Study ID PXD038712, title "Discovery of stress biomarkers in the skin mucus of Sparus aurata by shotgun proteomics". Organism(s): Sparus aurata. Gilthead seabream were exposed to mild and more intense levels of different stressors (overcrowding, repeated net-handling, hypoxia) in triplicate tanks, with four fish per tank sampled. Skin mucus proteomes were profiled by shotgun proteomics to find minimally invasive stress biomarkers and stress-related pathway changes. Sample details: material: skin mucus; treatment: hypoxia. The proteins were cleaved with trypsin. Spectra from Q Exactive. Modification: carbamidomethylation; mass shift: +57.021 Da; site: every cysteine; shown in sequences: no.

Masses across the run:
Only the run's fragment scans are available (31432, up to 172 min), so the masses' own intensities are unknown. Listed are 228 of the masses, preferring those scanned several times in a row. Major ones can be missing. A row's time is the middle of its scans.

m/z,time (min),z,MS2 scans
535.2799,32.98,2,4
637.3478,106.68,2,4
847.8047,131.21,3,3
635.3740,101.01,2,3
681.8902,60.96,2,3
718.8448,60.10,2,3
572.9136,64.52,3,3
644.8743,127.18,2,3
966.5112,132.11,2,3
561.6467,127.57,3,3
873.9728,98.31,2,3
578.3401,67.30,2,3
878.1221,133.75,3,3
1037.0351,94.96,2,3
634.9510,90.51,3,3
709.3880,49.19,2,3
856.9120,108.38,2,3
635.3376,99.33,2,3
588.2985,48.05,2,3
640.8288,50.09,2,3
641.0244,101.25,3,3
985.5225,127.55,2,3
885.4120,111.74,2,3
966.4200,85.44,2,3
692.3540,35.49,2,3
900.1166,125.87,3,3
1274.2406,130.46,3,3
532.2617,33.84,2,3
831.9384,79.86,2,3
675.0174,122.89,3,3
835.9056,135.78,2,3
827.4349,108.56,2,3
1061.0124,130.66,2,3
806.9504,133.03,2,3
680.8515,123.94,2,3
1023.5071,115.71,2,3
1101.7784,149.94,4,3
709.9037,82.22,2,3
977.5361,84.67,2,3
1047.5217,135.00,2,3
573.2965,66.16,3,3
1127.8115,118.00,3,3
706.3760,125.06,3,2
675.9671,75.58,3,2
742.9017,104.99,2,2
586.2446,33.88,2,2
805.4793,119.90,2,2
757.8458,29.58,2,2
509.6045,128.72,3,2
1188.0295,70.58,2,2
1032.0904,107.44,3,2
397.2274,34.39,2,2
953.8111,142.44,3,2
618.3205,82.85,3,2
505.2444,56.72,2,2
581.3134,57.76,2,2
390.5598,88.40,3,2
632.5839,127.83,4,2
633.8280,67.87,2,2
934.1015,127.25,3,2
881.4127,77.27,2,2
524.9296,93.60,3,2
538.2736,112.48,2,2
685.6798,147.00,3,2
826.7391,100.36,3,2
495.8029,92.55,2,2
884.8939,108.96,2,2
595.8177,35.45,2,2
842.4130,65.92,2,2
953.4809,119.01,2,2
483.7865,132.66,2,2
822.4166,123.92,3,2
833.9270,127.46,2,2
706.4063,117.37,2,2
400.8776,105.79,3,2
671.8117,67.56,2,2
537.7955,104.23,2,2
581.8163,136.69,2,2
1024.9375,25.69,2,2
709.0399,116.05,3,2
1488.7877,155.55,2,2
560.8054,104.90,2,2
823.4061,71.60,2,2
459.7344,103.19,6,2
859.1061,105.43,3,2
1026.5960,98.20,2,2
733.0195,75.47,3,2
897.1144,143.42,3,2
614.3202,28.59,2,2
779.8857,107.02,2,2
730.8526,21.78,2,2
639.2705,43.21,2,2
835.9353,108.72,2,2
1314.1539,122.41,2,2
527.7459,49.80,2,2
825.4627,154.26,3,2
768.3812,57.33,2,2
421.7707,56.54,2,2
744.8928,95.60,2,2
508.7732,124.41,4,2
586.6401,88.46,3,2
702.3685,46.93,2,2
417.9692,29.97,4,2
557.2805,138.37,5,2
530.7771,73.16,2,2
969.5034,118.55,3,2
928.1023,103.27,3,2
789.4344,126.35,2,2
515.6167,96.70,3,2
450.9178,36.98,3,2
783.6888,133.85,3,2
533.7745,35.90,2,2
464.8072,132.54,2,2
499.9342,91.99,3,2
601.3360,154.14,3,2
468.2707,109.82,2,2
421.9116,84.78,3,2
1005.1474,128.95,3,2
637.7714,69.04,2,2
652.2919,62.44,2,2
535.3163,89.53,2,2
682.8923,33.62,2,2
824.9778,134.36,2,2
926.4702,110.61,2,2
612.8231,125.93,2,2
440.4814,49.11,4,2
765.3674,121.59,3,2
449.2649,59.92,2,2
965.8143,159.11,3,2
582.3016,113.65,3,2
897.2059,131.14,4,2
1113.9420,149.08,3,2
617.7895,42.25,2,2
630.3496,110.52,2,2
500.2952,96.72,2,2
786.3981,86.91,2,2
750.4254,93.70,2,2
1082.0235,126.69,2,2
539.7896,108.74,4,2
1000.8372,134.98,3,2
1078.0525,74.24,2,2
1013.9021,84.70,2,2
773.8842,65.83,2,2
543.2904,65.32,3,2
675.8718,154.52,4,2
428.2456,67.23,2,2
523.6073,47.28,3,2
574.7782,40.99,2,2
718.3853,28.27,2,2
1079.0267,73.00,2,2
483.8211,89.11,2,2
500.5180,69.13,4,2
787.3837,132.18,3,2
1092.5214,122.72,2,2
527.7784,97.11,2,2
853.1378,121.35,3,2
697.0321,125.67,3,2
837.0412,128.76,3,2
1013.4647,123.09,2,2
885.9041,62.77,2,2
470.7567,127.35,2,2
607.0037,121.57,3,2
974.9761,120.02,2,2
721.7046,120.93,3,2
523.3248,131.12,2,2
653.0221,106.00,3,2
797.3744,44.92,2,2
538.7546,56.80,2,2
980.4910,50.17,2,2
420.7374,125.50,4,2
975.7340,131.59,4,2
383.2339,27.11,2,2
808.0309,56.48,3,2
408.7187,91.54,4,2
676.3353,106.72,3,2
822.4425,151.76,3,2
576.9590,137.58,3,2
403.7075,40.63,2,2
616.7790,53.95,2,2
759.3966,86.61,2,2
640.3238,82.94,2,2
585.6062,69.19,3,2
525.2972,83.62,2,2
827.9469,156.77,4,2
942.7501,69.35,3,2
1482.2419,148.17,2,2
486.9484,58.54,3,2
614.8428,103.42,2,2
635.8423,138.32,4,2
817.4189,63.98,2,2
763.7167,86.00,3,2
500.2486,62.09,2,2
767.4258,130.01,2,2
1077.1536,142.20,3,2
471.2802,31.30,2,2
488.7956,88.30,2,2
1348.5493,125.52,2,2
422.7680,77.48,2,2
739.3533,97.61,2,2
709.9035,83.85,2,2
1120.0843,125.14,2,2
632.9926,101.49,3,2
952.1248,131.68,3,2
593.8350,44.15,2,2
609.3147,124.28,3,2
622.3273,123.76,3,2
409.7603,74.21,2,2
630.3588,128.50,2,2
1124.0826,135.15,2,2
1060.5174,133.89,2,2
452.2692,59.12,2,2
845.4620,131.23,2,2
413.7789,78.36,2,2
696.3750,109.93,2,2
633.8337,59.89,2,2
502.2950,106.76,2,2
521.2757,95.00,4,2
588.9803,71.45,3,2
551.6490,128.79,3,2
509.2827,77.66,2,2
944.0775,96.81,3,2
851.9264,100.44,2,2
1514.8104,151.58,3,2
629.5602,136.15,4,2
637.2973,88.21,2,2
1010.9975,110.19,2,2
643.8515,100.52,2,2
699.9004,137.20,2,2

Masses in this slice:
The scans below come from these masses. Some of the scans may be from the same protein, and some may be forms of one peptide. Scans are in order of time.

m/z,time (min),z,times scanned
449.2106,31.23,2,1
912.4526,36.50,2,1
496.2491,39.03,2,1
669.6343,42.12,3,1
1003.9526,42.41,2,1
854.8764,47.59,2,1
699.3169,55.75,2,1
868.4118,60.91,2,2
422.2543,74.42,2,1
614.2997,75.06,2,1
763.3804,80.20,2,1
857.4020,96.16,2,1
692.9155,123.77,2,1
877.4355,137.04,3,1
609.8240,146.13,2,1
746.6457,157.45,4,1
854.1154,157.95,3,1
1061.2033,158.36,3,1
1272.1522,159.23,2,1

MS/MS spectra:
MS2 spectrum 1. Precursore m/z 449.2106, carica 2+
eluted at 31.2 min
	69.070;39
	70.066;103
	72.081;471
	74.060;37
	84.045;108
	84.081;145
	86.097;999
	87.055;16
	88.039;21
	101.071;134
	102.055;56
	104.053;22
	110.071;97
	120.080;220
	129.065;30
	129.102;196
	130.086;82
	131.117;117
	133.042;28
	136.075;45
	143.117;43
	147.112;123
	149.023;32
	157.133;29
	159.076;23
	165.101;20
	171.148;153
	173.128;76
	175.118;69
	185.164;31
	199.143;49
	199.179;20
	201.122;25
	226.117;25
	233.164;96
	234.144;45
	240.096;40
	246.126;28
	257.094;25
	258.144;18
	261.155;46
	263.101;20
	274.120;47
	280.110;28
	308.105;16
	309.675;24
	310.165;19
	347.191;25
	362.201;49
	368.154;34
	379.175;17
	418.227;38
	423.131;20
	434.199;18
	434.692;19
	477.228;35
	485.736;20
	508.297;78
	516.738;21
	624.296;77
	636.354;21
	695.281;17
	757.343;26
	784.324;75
Peak identities: 147.112 y1 +K; 261.155 y2 +N; 362.201 y3 +T; 477.228 y4 +D; 624.296 y5 +F; 784.324 y6 +C; 274.120 b2 +IC; 129.102 y1-H2O; 130.086 y1-NH3; 246.126 a2; 423.131 internal CFD; 74.060 imm. T; 84.081 imm. K-NH3; 86.097 imm. L/I; 87.055 imm. N; 88.039 imm. D; 120.080 imm. F; 133.042 imm. C(cam)
Likeliest peptide: ICFDTNK
Chance of being right: 0.99
Protein: glutamine--fructose-6-phosphate transaminase (isomerizing) (GFPT2, A0A671WFI5)

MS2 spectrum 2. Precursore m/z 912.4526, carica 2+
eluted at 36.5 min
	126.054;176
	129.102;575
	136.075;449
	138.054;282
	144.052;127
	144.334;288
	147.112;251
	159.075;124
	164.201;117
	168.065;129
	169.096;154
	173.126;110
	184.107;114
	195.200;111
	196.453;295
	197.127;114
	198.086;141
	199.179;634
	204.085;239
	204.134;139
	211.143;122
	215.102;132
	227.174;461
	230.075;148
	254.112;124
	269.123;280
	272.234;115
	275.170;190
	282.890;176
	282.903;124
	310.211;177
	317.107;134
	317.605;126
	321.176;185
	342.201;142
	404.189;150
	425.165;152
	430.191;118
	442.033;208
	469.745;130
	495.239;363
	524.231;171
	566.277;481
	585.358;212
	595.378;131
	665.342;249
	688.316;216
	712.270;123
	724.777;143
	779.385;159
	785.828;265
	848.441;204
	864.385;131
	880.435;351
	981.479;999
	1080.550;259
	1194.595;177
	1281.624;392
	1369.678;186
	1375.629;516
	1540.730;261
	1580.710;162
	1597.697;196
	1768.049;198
Peak identities: 147.112 y1 +K; 321.176 y3 +SS; 495.239 y5 +SS; 566.277 y6 +A; 665.342 y7 +V; 779.385 y8 +N; 880.435 y9 +T; 981.479 y10 +T; 1080.550 y11 +V; 1194.595 y12 +N; 1281.624 y13 +S; 227.174 b2 +II; 342.201 b3 +D; 129.102 y1-H2O; 1580.710 y16-NH3; 199.179 a2; 317.107 internal DNS; 430.191 internal IDNS
Likeliest peptide: IIDNSSNVTTNVASSSSK
Chance of being right: 0.99
Protein: Serine/arginine-rich splicing factor 3-like (LOC115582826, A0A671XJF3)

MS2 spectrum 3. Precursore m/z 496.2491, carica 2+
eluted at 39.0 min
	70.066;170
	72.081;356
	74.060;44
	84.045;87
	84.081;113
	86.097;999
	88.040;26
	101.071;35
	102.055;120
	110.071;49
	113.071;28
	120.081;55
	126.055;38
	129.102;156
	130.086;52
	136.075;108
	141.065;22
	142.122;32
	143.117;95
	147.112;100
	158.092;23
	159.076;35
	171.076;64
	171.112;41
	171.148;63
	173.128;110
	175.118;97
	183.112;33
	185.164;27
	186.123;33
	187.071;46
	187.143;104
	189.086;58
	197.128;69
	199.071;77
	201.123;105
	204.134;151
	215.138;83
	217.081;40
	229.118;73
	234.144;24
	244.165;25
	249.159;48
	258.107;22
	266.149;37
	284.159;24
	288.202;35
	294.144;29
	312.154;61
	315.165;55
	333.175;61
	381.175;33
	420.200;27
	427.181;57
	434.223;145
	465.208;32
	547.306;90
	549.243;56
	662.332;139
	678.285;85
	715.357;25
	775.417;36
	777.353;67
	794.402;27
Peak identities: 147.112 y1 +K; 204.134 y2 +G; 333.175 y3 +E; 434.223 y4 +T; 547.306 y5 +L; 662.332 y6 +D; 775.417 y7 +L; 217.081 b2 +ES; 129.102 y1-H2O; 130.086 y1-NH3; 186.123 y2-H2O; 315.165 y3-H2O; 199.071 b2-H2O; 312.154 b3-H2O; 427.181 b4-H2O; 102.055 a1; 189.086 a2; 159.076 internal EG-CO; 173.128 internal SL-CO; 183.112 internal SL-H2O; 187.071 internal EG; 187.143 internal LT-CO; 197.128 internal LT-H2O; 201.123 internal SL; 215.138 internal LT; 229.118 internal LD; 74.060 imm. T; 84.045 imm. E-H2O; 84.081 imm. K-NH3; 86.097 imm. L/I; 88.040 imm. D
Likeliest peptide: ESLDLTEGK
Chance of being right: 0.99
Protein: Complement C3-like (LOC115582874, A0A671YQN5)

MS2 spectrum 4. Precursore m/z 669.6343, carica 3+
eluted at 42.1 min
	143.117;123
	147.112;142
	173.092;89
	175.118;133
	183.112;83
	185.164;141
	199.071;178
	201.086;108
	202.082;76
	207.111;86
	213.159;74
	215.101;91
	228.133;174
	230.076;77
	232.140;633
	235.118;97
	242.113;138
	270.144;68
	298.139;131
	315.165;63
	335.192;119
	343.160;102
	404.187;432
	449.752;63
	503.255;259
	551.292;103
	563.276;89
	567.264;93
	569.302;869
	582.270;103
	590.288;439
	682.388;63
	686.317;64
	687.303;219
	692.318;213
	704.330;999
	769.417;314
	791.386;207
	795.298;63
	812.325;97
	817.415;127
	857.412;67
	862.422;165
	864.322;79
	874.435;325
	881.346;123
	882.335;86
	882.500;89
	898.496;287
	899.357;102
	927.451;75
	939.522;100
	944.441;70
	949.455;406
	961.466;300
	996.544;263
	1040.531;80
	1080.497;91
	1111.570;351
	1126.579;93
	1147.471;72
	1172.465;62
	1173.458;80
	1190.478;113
Peak identities: 175.118 y1 +R; 232.140 y2 +G; 404.187 y4 +GD; 503.255 y5 +V; 590.288 y6 +S; 704.330 y7 +N; 817.415 y8 +I; 874.435 y9 +G; 961.466 y10 +S; 202.082 b2 +NS; 812.325 b7; 899.357 b8 +S; 1190.478 b11 +FSG; 686.317 y7-H2O; 687.303 y7-NH3; 857.412 y9-NH3; 944.441 y10-NH3; 795.298 b7-NH3; 881.346 b8-H2O; 882.335 b8-NH3; 1172.465 b11-H2O; 1173.458 b11-NH3; 228.133 internal IN; 230.076 internal GDG; 315.165 internal INS
Likeliest peptide: NSHNR[Deamidated]SDSFSGINSVGDGR
Chance of being right: 0.90
Protein: glutamine--fructose-6-phosphate transaminase (isomerizing) (GFPT2, A0A671WFI5)

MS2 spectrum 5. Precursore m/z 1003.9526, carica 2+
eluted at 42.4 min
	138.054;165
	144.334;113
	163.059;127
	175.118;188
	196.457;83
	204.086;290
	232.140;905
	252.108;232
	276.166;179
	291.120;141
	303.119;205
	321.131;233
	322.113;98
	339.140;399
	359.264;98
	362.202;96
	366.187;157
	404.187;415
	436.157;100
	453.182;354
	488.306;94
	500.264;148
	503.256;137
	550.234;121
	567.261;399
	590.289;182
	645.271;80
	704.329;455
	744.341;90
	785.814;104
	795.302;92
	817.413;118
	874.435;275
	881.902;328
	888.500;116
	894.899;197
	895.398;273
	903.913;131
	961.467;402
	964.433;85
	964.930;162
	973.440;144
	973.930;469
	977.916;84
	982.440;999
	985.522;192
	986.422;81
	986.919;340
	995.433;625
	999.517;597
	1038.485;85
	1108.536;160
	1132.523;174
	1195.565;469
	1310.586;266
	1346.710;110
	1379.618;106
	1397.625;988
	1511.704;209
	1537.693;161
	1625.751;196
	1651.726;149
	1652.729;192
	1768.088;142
Same neutral mass as scan 4, in a different charge state and at about the same time. Shared peaks include scan 4's y2, y4, y5, y6, y7, y8, y9 and y10.
Peak identities: 175.118 y1 +R; 232.140 y2 +G; 404.187 y4 +GD; 503.256 y5 +V; 590.289 y6 +S; 704.329 y7 +N; 817.413 y8 +I; 874.435 y9 +G; 961.467 y10 +S; 1108.536 y11 +F; 1195.565 y12 +S; 1310.586 y13 +D; 1397.625 y14 +S; 339.140 b3 +NSH; 453.182 b4 +N; 1379.618 y14-H2O; 1537.693 y15-NH3; 1651.726 y16-NH3; 894.899 y17-NH3^2; 321.131 b3-H2O; 322.113 b3-NH3; 436.157 b4-NH3; 795.302 b7-NH3; 995.433 parent-NH3^2; 252.108 internal HN; 895.398 y17-NH3^2 13C; 1652.729 y16-NH3 13C
Likeliest peptide: NSHNR[Deamidated]SDSFSGINSVGDGR
Chance of being right: 0.90
Protein: glutamine--fructose-6-phosphate transaminase (isomerizing) (GFPT2, A0A671WFI5)

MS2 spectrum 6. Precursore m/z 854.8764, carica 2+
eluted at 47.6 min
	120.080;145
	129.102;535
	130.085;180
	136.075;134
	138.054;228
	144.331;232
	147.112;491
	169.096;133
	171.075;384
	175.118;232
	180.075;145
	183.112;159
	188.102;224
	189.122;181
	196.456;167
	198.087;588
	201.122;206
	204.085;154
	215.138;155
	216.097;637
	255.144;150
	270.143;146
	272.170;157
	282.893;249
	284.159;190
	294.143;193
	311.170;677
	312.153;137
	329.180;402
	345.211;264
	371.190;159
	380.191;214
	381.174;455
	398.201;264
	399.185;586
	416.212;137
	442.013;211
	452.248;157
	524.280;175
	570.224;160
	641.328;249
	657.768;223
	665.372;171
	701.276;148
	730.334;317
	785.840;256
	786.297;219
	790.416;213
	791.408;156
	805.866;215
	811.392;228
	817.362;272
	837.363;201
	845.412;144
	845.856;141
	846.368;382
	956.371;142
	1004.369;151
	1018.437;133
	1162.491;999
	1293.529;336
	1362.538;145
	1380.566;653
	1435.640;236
Peak identities: 189.122 y2 +GL; 730.334 y7; 817.362 y8 +S; 1018.437 y10 +SN; 1162.491 y12 +GS; 1293.529 y13 +M; 1380.566 y14 +S; 216.097 b2 +QS; 329.180 b3 +I; 416.212 b4 +S; 198.087 b2-H2O; 311.170 b3-H2O; 312.153 b3-NH3; 398.201 b4-H2O; 399.185 b4-NH3; 657.768 b13-H2O^2; 188.102 a2; 183.112 internal SI-H2O; 201.122 internal SI
Likeliest peptide: QSISMGSSNSHTDSTGL
Chance of being right: 0.99
Protein: Polyribonucleotide nucleotidyltransferase 1, mitochondrial (PNPT1, A0A671Y2Y6)

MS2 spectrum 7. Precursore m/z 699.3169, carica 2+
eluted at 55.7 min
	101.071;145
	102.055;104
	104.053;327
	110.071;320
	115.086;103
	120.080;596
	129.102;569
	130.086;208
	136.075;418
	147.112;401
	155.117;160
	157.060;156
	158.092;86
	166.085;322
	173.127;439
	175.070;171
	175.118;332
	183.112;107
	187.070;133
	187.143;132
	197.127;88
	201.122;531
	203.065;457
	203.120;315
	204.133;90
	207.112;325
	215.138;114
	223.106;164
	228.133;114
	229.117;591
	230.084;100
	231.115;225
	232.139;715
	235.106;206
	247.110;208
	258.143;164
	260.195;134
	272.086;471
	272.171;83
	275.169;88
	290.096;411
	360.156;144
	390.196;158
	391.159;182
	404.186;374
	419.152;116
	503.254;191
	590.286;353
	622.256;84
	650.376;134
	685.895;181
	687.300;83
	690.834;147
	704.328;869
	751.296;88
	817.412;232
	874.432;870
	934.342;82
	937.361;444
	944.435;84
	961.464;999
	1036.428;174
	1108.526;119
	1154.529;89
Compared with scan 4, the neutral mass is about 609.26 Da lighter. Shared peaks include scan 4's y2, y4, y5, y6, y7, y8, y9 and y10. Shifted by that mass: scan 4's b7 to 203.065 (b2 here), b8 to 290.096 (b3 here).
Peak identities: 175.118 y1 +R; 232.139 y2 +G; 404.186 y4 +GD; 503.254 y5 +V; 590.286 y6 +S; 704.328 y7 +N; 817.412 y8 +I; 874.432 y9 +G; 961.464 y10 +S; 1108.526 y11 +F; 203.065 b2 +SD; 290.096 b3 +S; 158.092 y1-NH3; 687.300 y7-NH3; 944.435 y10-NH3; 272.086 b3-H2O; 419.152 b4-H2O; 175.070 a2; 207.112 internal SF-CO; 228.133 internal IN; 235.106 internal SF; 258.143 internal SGI; 120.080 imm. F
Likeliest peptide: SDSFSGINSVGDGR
Chance of being right: 0.99
Protein: glutamine--fructose-6-phosphate transaminase (isomerizing) (GFPT2, A0A671WFI5)

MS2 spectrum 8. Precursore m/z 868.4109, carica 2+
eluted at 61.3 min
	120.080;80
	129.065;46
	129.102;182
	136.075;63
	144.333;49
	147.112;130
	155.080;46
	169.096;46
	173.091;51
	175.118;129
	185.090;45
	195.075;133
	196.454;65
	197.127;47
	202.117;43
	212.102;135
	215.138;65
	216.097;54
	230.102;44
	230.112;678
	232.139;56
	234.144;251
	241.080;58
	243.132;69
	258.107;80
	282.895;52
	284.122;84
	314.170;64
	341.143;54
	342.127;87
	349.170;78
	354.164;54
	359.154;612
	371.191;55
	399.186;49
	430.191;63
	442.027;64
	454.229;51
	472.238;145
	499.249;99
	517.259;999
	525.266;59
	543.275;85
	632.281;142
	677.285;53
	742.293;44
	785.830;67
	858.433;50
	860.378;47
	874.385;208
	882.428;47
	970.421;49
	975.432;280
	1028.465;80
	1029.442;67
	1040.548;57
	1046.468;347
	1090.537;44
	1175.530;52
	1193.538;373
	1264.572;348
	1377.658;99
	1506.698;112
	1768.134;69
Peak identities: 147.112 y1 +K; 234.144 y2 +S; 349.170 y3 +D; 517.259 y5 +PA; 632.281 y6 +D; 874.385 y8 +NQ; 975.432 y9 +T; 1046.468 y10 +A; 1193.538 y11 +F; 1264.572 y12 +A; 1377.658 y13 +L; 1506.698 y14 +E; 230.112 b2 +TQ; 359.154 b3 +E; 472.238 b4 +L; 543.275 b5 +A; 129.102 y1-H2O; 499.249 y5-H2O; 1028.465 y10-H2O; 1029.442 y10-NH3; 1175.530 y11-H2O; 212.102 b2-H2O; 341.143 b3-H2O; 342.127 b3-NH3; 454.229 b4-H2O; 525.266 b5-H2O; 202.117 a2; 155.080 internal AT-H2O; 169.096 internal PA; 173.091 internal AT; 215.138 internal EL-CO; 216.097 internal TN; 243.132 internal EL; 258.107 internal QE; 284.122 internal DPA; 314.170 internal ELA; 371.191 internal QEL; 120.080 imm. F
Likeliest peptide: TQELAFATNQDPADSK
Chance of being right: 0.99
Protein: Dedicator of cytokinesis 6 (DOCK6, A0A671V0T5)

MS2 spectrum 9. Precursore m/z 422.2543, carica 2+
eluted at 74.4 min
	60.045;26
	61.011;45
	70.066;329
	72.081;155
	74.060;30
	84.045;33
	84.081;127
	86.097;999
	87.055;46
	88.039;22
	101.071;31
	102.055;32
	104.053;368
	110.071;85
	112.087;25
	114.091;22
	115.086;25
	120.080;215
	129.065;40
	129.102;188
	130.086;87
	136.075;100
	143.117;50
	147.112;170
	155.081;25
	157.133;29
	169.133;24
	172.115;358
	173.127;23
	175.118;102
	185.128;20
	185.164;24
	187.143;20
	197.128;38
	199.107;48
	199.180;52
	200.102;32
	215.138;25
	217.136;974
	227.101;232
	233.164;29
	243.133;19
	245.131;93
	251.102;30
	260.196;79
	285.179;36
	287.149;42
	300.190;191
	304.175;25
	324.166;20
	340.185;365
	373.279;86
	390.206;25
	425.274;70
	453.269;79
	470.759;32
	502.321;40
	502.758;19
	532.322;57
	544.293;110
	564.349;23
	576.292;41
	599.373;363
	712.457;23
Peak identities: 147.112 y1 +K; 260.196 y2 +I; 373.279 y3 +L; 502.321 y4 +E; 599.373 y5 +P; 300.190 y5^2; 712.457 y6 +L; 245.131 b2 +ML; 129.102 y1-H2O; 130.086 y1-NH3; 217.136 a2; 199.107 internal PE-CO; 215.138 internal EL-CO; 227.101 internal PE; 243.133 internal EL; 340.185 internal LPE; 453.269 internal LPEL; 70.066 imm. P; 84.045 imm. E-H2O; 84.081 imm. K-NH3; 86.097 imm. L/I; 102.055 imm. E; 104.053 imm. M
Likeliest peptide: MLPELIK
Chance of being right: 0.99
Protein: glutamine--fructose-6-phosphate transaminase (isomerizing) (GFPT2, A0A671WFI5)

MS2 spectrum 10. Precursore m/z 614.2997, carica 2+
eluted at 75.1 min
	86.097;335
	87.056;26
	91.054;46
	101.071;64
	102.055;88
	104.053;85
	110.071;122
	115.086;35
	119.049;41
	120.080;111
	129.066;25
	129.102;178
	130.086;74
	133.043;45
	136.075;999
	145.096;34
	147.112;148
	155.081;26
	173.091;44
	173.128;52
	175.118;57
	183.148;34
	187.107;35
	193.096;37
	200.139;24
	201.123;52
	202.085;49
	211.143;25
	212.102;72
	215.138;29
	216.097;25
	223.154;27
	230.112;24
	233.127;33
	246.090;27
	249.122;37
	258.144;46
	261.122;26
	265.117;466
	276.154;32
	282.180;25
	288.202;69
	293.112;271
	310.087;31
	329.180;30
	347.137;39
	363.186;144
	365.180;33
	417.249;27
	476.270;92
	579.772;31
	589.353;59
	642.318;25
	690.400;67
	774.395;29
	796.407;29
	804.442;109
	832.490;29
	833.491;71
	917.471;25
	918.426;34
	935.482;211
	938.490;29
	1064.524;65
Peak identities: 147.112 y1 +K; 276.154 y2 +E; 363.186 y3 +S; 476.270 y4 +L; 589.353 y5 +L; 690.400 y6 +T; 804.442 y7 +N; 935.482 y8 +M; 1064.524 y9 +E; 293.112 b2 +YE; 129.102 y1-H2O; 130.086 y1-NH3; 258.144 y2-H2O; 917.471 y8-H2O; 265.117 a2; 173.128 internal LS-CO; 201.123 internal LS; 215.138 internal TL; 216.097 internal NT; 246.090 internal MN; 329.180 internal NTL; 347.137 internal MNT; 86.097 imm. L/I; 87.056 imm. N; 102.055 imm. E; 104.053 imm. M; 136.075 imm. Y
Likeliest peptide: YEMNTLLSEK
Chance of being right: 0.99
Protein: Complement C3-like (LOC115582874, A0A671YQN5)

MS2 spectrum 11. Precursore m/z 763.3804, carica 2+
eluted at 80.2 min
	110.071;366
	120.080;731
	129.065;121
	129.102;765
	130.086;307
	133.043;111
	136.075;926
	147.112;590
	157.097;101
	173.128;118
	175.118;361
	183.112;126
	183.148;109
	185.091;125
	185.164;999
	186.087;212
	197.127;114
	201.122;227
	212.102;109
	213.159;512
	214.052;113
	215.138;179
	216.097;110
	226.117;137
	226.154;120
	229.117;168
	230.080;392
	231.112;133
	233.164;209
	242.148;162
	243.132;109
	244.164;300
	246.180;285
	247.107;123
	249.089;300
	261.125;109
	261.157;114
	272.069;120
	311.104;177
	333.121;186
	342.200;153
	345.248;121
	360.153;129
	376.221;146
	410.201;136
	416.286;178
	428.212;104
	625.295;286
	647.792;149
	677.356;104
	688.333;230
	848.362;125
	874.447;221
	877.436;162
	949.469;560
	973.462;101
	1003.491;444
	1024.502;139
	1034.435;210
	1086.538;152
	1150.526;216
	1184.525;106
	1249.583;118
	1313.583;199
Peak identities: 147.112 y1 +K; 246.180 y2 +V; 345.248 y3 +V; 416.286 y4 +A; 874.447 y8; 1003.491 y9 +E; 1150.526 y10 +M[Oxidation]; 1313.583 y11 +Y; 213.159 b2 +VL; 376.221 b3 +Y; 129.102 y1-H2O; 130.086 y1-NH3; 1249.583 y11-CH4SO; 185.164 a2; 136.075 imm. Y
Likeliest peptide: VLYM[Oxidation]EDDDIAVVK
Chance of being right: 0.90
Protein: glutamine--fructose-6-phosphate transaminase (isomerizing) (GFPT2, A0A671WFI5)

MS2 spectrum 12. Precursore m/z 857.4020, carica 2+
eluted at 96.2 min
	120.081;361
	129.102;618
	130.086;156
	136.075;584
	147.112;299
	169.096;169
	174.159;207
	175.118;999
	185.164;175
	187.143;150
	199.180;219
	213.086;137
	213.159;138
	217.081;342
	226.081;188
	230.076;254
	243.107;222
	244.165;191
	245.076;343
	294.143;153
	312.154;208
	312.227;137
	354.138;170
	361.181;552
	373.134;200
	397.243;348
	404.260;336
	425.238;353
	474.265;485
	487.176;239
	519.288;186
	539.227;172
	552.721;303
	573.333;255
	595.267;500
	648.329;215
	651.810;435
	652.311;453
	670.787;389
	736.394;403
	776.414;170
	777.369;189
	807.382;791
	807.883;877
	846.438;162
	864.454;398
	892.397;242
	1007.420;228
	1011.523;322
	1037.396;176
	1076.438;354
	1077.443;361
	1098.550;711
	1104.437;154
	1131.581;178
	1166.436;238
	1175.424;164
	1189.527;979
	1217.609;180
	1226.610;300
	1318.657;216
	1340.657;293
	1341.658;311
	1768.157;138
Peak identities: 175.118 y1 +R; 361.181 y3 +GE; 474.265 y4 +L; 573.333 y5 +V; 736.394 y6 +Y; 864.454 y7 +Q; 1011.523 y8 +F; 1098.550 y9 +S; 1226.610 y10 +Q; 1340.657 y11 +N; 245.076 b2 +DE; 373.134 b3 +Q; 487.176 b4 +N; 846.438 y7-H2O; 217.081 a2; 120.081 imm. F; 136.075 imm. Y; 1341.658 y11 13C
Likeliest peptide: DEQNQSFQYVLGER as its M+1 isotope
Chance of being right: 0.99
Protein: Complement C3-like (LOC115582874, A0A671YQN5)

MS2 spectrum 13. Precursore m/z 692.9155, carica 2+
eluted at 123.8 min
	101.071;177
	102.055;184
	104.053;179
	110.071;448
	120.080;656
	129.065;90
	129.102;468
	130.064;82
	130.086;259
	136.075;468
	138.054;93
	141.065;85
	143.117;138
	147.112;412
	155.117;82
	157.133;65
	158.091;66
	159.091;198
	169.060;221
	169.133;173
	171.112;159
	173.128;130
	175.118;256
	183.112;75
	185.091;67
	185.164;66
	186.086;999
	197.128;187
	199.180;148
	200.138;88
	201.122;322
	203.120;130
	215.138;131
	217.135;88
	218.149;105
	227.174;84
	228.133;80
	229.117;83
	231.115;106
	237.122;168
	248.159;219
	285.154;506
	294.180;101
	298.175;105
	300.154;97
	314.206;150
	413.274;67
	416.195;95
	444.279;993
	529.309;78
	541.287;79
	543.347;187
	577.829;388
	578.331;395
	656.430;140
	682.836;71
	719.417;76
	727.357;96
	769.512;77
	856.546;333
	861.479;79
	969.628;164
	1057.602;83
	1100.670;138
Peak identities: 147.112 y1 +K; 248.159 y2 +T; 444.279 y4 +PV; 543.347 y5 +V; 656.430 y6 +I; 769.512 y7 +L; 856.546 y8 +S; 969.628 y9 +I; 1100.670 y10 +M; 186.086 b2 +GQ; 285.154 b3 +V; 416.195 b4 +M; 129.102 y1-H2O; 130.086 y1-NH3; 169.060 b2-NH3; 158.091 a2; 298.175 internal PVT; 314.206 internal ISL; 413.274 internal SLIV; 101.071 imm. Q; 104.053 imm. M
Likeliest peptide: GQVMISLIVPVTK
Chance of being right: 0.99
Protein: Complement C3-like (LOC115582874, A0A671YQN5)

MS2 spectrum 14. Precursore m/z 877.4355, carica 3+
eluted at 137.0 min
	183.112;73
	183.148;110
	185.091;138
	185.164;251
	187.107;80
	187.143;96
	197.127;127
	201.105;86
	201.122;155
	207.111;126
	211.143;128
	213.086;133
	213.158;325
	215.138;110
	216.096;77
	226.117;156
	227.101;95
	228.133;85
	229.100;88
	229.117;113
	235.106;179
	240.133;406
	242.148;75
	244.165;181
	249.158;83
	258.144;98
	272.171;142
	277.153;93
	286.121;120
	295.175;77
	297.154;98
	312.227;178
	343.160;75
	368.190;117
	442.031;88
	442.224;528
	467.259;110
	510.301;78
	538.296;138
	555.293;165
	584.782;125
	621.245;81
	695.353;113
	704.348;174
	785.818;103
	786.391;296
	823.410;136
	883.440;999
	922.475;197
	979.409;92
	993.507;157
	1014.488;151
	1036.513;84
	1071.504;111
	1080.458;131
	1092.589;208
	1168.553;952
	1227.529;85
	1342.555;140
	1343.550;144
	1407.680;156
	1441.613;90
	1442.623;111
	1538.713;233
Peak identities: 272.171 y2 +PR; 786.391 y7; 883.440 y8 +P; 442.224 y8^2; 1014.488 y9 +M; 1071.504 y10 +G; 1168.553 y11 +P; 584.782 y11^2; 1538.713 y15; 467.259 b6; 538.296 b7 +A; 993.507 b12; 1092.589 b13 +V; 510.301 a7; 226.117 internal PGA; 228.133 internal VAG; 240.133 internal AAP; 286.121 internal MPG; 297.154 internal QAP; 368.190 internal PGAAA; 555.293 internal PMVAGV
Likeliest peptide: GLPGAAAPMVAGVPAAMPGMPPMSQAPR
Chance of being right: 0.90
Protein: U1 small nuclear ribonucleoprotein A (SNRPA, A0A671VZQ4)

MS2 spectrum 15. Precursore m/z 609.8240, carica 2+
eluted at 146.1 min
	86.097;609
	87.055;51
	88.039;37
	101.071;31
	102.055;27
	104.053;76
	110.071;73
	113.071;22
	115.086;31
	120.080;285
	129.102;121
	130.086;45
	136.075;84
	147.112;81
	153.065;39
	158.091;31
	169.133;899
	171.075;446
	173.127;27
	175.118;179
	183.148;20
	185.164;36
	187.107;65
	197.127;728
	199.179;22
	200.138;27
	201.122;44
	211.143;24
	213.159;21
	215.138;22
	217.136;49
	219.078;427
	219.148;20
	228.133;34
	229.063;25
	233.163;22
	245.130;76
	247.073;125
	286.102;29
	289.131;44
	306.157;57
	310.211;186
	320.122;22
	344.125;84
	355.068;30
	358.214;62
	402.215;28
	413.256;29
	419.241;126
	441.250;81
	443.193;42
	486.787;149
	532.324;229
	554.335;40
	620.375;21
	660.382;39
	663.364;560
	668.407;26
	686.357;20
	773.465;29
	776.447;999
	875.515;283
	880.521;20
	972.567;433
Peak identities: 175.118 y1 +R; 306.157 y2 +M; 419.241 y3 +I; 532.324 y4 +I; 663.364 y5 +M; 776.447 y6 +I; 875.515 y7 +V; 972.567 y8 +P; 486.787 y8^2; 247.073 b2 +DM; 344.125 b3 +P; 443.193 b4 +V; 158.091 y1-NH3; 289.131 y2-NH3; 402.215 y3-NH3; 229.063 b2-H2O; 88.039 a1; 219.078 a2; 169.133 internal PV-CO; 185.164 internal VI-CO; 197.127 internal PV; 213.159 internal VI; 217.136 internal IM-CO; 245.130 internal IM; 310.211 internal PVI; 358.214 internal IMI; 441.250 internal MPVI; 554.335 internal PVIMI; 86.097 imm. L/I; 104.053 imm. M
Likeliest peptide: DMPVIMIIMR
Chance of being right: 0.99
Protein: glutamine--fructose-6-phosphate transaminase (isomerizing) (GFPT2, A0A671WFI5)

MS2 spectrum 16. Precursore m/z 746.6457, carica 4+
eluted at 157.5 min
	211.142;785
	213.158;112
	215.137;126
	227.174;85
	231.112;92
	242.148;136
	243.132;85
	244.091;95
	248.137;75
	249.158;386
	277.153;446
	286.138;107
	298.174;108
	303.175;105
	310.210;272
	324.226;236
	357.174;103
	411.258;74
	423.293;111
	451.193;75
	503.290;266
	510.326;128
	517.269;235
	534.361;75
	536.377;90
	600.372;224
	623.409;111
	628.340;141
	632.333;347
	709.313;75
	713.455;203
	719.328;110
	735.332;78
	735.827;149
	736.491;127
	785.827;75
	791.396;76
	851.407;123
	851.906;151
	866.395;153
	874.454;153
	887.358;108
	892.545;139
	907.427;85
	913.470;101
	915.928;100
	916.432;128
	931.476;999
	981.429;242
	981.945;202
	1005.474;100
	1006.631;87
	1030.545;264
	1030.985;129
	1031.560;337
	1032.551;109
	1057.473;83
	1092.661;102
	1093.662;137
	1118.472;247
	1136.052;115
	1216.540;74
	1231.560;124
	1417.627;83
Peak identities: 517.269 y5; 719.328 y7 +SD; 866.395 y8 +F; 981.429 y9 +D; 1118.472 y10 +H; 1231.560 y11 +L; 851.407 y15^2; 915.928 y16^2 +E; 1030.985 y18^2 +VM; 1136.052 y20^2 +PI; 277.153 b2 +LY; 600.372 b5 +LPL; 713.455 b6 +I; 735.332 y13-H2O^2; 735.827 y13-NH3^2; 249.158 a2; 310.210 internal PIV; 324.226 internal LPL; 423.293 internal IPIV; 534.361 internal PLIPI; 851.906 y15^2 13C; 916.432 y16^2 13C
Likeliest peptide: LYLPLIPIVMETLQQLHDFSDSSPAR
Chance of being right: 0.90
Protein: Dedicator of cytokinesis 6 (DOCK6, A0A671V0T5)

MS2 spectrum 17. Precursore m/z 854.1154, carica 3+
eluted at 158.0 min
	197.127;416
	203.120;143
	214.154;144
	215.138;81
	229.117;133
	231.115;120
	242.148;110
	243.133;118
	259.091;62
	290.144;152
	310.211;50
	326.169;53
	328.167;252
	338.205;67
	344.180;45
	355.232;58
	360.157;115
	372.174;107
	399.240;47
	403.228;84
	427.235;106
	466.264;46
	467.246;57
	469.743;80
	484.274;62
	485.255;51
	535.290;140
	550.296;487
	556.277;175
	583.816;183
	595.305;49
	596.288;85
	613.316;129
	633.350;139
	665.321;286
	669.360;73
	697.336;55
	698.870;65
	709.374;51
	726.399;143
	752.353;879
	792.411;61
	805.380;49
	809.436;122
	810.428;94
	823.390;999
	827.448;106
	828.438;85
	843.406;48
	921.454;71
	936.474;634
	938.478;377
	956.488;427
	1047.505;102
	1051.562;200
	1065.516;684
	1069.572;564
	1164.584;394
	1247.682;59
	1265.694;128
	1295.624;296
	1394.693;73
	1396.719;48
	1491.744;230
Peak identities: 290.144 y2 +DR; 403.228 y3 +L; 550.296 y4 +F; 665.321 y5 +D; 752.353 y6 +S; 823.390 y7 +A; 936.474 y8 +L; 1065.516 y9 +E; 1164.584 y10 +V; 1295.624 y11 +M; 1394.693 y12 +V; 1491.744 y13 +P; 242.148 b2 +QI; 355.232 b3 +L; 484.274 b4 +E; 613.316 b5 +E; 726.399 b6 +L; 827.448 b7 +T; 956.488 b8 +E; 1069.572 b9 +L; 1265.694 b11 +PV; 1396.719 b12 +M; 805.380 y7-H2O; 1047.505 y9-H2O; 338.205 b3-NH3; 466.264 b4-H2O; 467.246 b4-NH3; 595.305 b5-H2O; 596.288 b5-NH3; 709.374 b6-NH3; 809.436 b7-H2O; 938.478 b8-H2O; 1051.562 b9-H2O; 1247.682 b11-H2O; 214.154 a2; 197.127 internal PV; 203.120 internal VM-CO; 215.138 internal LT; 229.117 internal VE; 231.115 internal VM; 243.133 internal LE; 259.091 internal EE; 310.211 internal LPV; 326.169 internal ELT-H2O; 328.167 internal PVM; 344.180 internal ELT; 360.157 internal MVE; 372.174 internal LEE; 427.235 internal PVMV; 485.255 internal ILEE; 556.277 internal PVMVE; 669.360 internal PVMVEL
Likeliest peptide: QILEELTELPVMVELASDFLDR
Chance of being right: 0.99
Protein: glutamine--fructose-6-phosphate transaminase (isomerizing) (GFPT2, A0A671WFI5)

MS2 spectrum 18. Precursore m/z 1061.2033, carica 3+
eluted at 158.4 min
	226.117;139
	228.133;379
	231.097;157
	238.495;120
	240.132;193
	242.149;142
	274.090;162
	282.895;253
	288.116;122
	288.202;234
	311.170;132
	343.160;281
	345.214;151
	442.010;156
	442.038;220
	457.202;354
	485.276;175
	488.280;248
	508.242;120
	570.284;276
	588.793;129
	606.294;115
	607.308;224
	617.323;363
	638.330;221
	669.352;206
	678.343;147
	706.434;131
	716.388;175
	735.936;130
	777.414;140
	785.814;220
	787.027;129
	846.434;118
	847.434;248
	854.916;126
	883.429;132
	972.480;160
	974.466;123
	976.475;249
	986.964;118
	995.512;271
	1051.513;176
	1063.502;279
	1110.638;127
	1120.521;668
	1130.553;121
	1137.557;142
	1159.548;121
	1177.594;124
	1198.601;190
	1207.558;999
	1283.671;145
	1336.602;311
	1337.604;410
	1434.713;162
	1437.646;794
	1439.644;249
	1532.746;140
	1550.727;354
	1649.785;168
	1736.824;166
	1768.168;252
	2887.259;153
Peak identities: 288.202 y2 +LR; 488.280 y4 +AE; 617.323 y5 +E; 716.388 y6 +V; 847.434 y7 +M; 976.475 y8 +E; 1063.502 y9 +S; 1120.521 y10 +G; 1207.558 y11 +S; 1336.602 y12 +E; 1437.646 y13 +T; 1550.727 y14 +L; 1649.785 y15 +V; 1736.824 y16 +S; 228.133 b2 +NI; 457.202 b4 +ND; 570.284 b5 +L; 669.352 b6 +V; 995.512 b10-H2O; 1159.548 b11-NH3; 231.097 internal TE; 343.160 internal IND; 1337.604 y12 13C
Likeliest peptide: NINDLVGSSIYVAVSVLTESGSEMVEAELR
Chance of being right: 0.99
Protein: a variant or close relative of Complement C3-like (LOC115582874, A0A671YQN5)

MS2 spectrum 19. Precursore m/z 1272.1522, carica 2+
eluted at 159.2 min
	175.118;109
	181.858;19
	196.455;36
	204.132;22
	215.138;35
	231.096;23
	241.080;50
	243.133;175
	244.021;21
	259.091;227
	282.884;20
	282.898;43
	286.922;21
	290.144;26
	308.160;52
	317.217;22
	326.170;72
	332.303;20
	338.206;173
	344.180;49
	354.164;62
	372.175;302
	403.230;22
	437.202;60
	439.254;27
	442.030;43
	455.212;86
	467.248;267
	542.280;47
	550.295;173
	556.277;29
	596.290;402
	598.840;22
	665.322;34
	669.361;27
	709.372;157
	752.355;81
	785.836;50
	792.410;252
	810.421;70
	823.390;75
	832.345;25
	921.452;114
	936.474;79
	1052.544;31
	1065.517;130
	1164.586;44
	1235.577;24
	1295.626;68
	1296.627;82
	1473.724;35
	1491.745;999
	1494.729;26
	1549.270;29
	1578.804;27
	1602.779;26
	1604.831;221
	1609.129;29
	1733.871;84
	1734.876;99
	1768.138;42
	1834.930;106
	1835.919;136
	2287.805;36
Against scan 17, this peptide measures about 17.03 Da lighter. Shared peaks include scan 17's y5, y6, y7, y8, y9, y10, y11 and y13. Moved by the same mass: scan 17's b3 to 338.206, b4 to 467.248, b5 to 596.290, b6 to 709.372, b7 to 810.421.
Peak identities: 175.118 y1 +R; 290.144 y2 +D; 403.230 y3 +L; 550.295 y4 +F; 665.322 y5 +D; 752.355 y6 +S; 823.390 y7 +A; 936.474 y8 +L; 1065.517 y9 +E; 1164.586 y10 +V; 1295.626 y11 +M; 1491.745 y13 +PV; 1604.831 y14 +L; 1733.871 y15 +E; 1834.930 y16 +T; 338.206 b3 +[Gln->pyro-Glu]-QIL; 467.248 b4 +E; 596.290 b5 +E; 709.372 b6 +L; 810.421 b7 +T; 1052.544 b9 +EL; 1473.724 y13-H2O; 792.410 b7-H2O; 921.452 b8-H2O; 439.254 a4; 215.138 internal LT; 231.096 internal TE; 241.080 internal EE-H2O; 243.133 internal LE; 259.091 internal EE; 326.170 internal ELT-H2O; 344.180 internal ELT; 354.164 internal LEE-H2O; 372.175 internal LEE; 556.277 internal PVMVE; 669.361 internal PVMVEL; 1296.627 y11 13C; 1734.876 y15 13C; 1835.919 y16 13C
Likeliest peptide: [Gln->pyro-Glu]-QILEELTELPVMVELASDFLDR
Chance of being right: 0.99
Protein: glutamine--fructose-6-phosphate transaminase (isomerizing) (GFPT2, A0A671WFI5)

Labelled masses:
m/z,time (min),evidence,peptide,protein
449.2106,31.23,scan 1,ICFDTNK,GFPT2
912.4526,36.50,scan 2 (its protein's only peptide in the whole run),IIDNSSNVTTNVASSSSK,Serine/arginine-rich splicing factor 3-like (A0A671XJF3) (rests on one peptide)
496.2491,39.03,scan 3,ESLDLTEGK,Complement C3-like (A0A671YQN5)
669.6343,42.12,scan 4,NSHNR[Deamidated]SDSFSGINSVGDGR,GFPT2
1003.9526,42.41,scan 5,NSHNR[Deamidated]SDSFSGINSVGDGR,GFPT2
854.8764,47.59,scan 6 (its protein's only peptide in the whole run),QSISMGSSNSHTDSTGL,PNPT1 (rests on one peptide)
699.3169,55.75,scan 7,SDSFSGINSVGDGR,GFPT2
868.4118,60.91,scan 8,TQELAFATNQDPADSK,DOCK6
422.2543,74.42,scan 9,MLPELIK,GFPT2
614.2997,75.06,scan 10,YEMNTLLSEK,Complement C3-like (A0A671YQN5)
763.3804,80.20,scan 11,VLYM[Oxidation]EDDDIAVVK,GFPT2
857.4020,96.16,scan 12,DEQNQSFQYVLGER as its M+1 isotope,Complement C3-like (A0A671YQN5)
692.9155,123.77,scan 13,GQVMISLIVPVTK,Complement C3-like (A0A671YQN5)
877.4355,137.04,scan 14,GLPGAAAPMVAGVPAAMPGMPPMSQAPR,SNRPA
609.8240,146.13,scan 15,DMPVIMIIMR,GFPT2
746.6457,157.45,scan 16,LYLPLIPIVMETLQQLHDFSDSSPAR,DOCK6
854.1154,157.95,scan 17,QILEELTELPVMVELASDFLDR,GFPT2
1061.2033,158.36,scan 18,NINDLVGSSIYVAVSVLTESGSEMVEAELR,a variant or close relative of Complement C3-like (A0A671YQN5)
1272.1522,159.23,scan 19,[Gln->pyro-Glu]-QILEELTELPVMVELASDFLDR,GFPT2

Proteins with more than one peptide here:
- Scans 1, 4, 5, 7, 9, 11, 15, 17 and 19: 7 peptides of glutamine--fructose-6-phosphate transaminase (isomerizing) (GFPT2, A0A671WFI5). These scans cover residues 239-257, 277-289, 348-354, 390-411, 516-522 and 590-599 of its 685 residues.
- Scans 3, 10, 12, 13 and 18: 5 peptides of Complement C3-like (LOC115582874, A0A671YQN5) or of its close relatives.
- Scans 8 and 16: 2 peptides of Dedicator of cytokinesis 6 (DOCK6, A0A671V0T5). These scans cover residues 1229-1254 and 1970-1985 of its 2098 residues.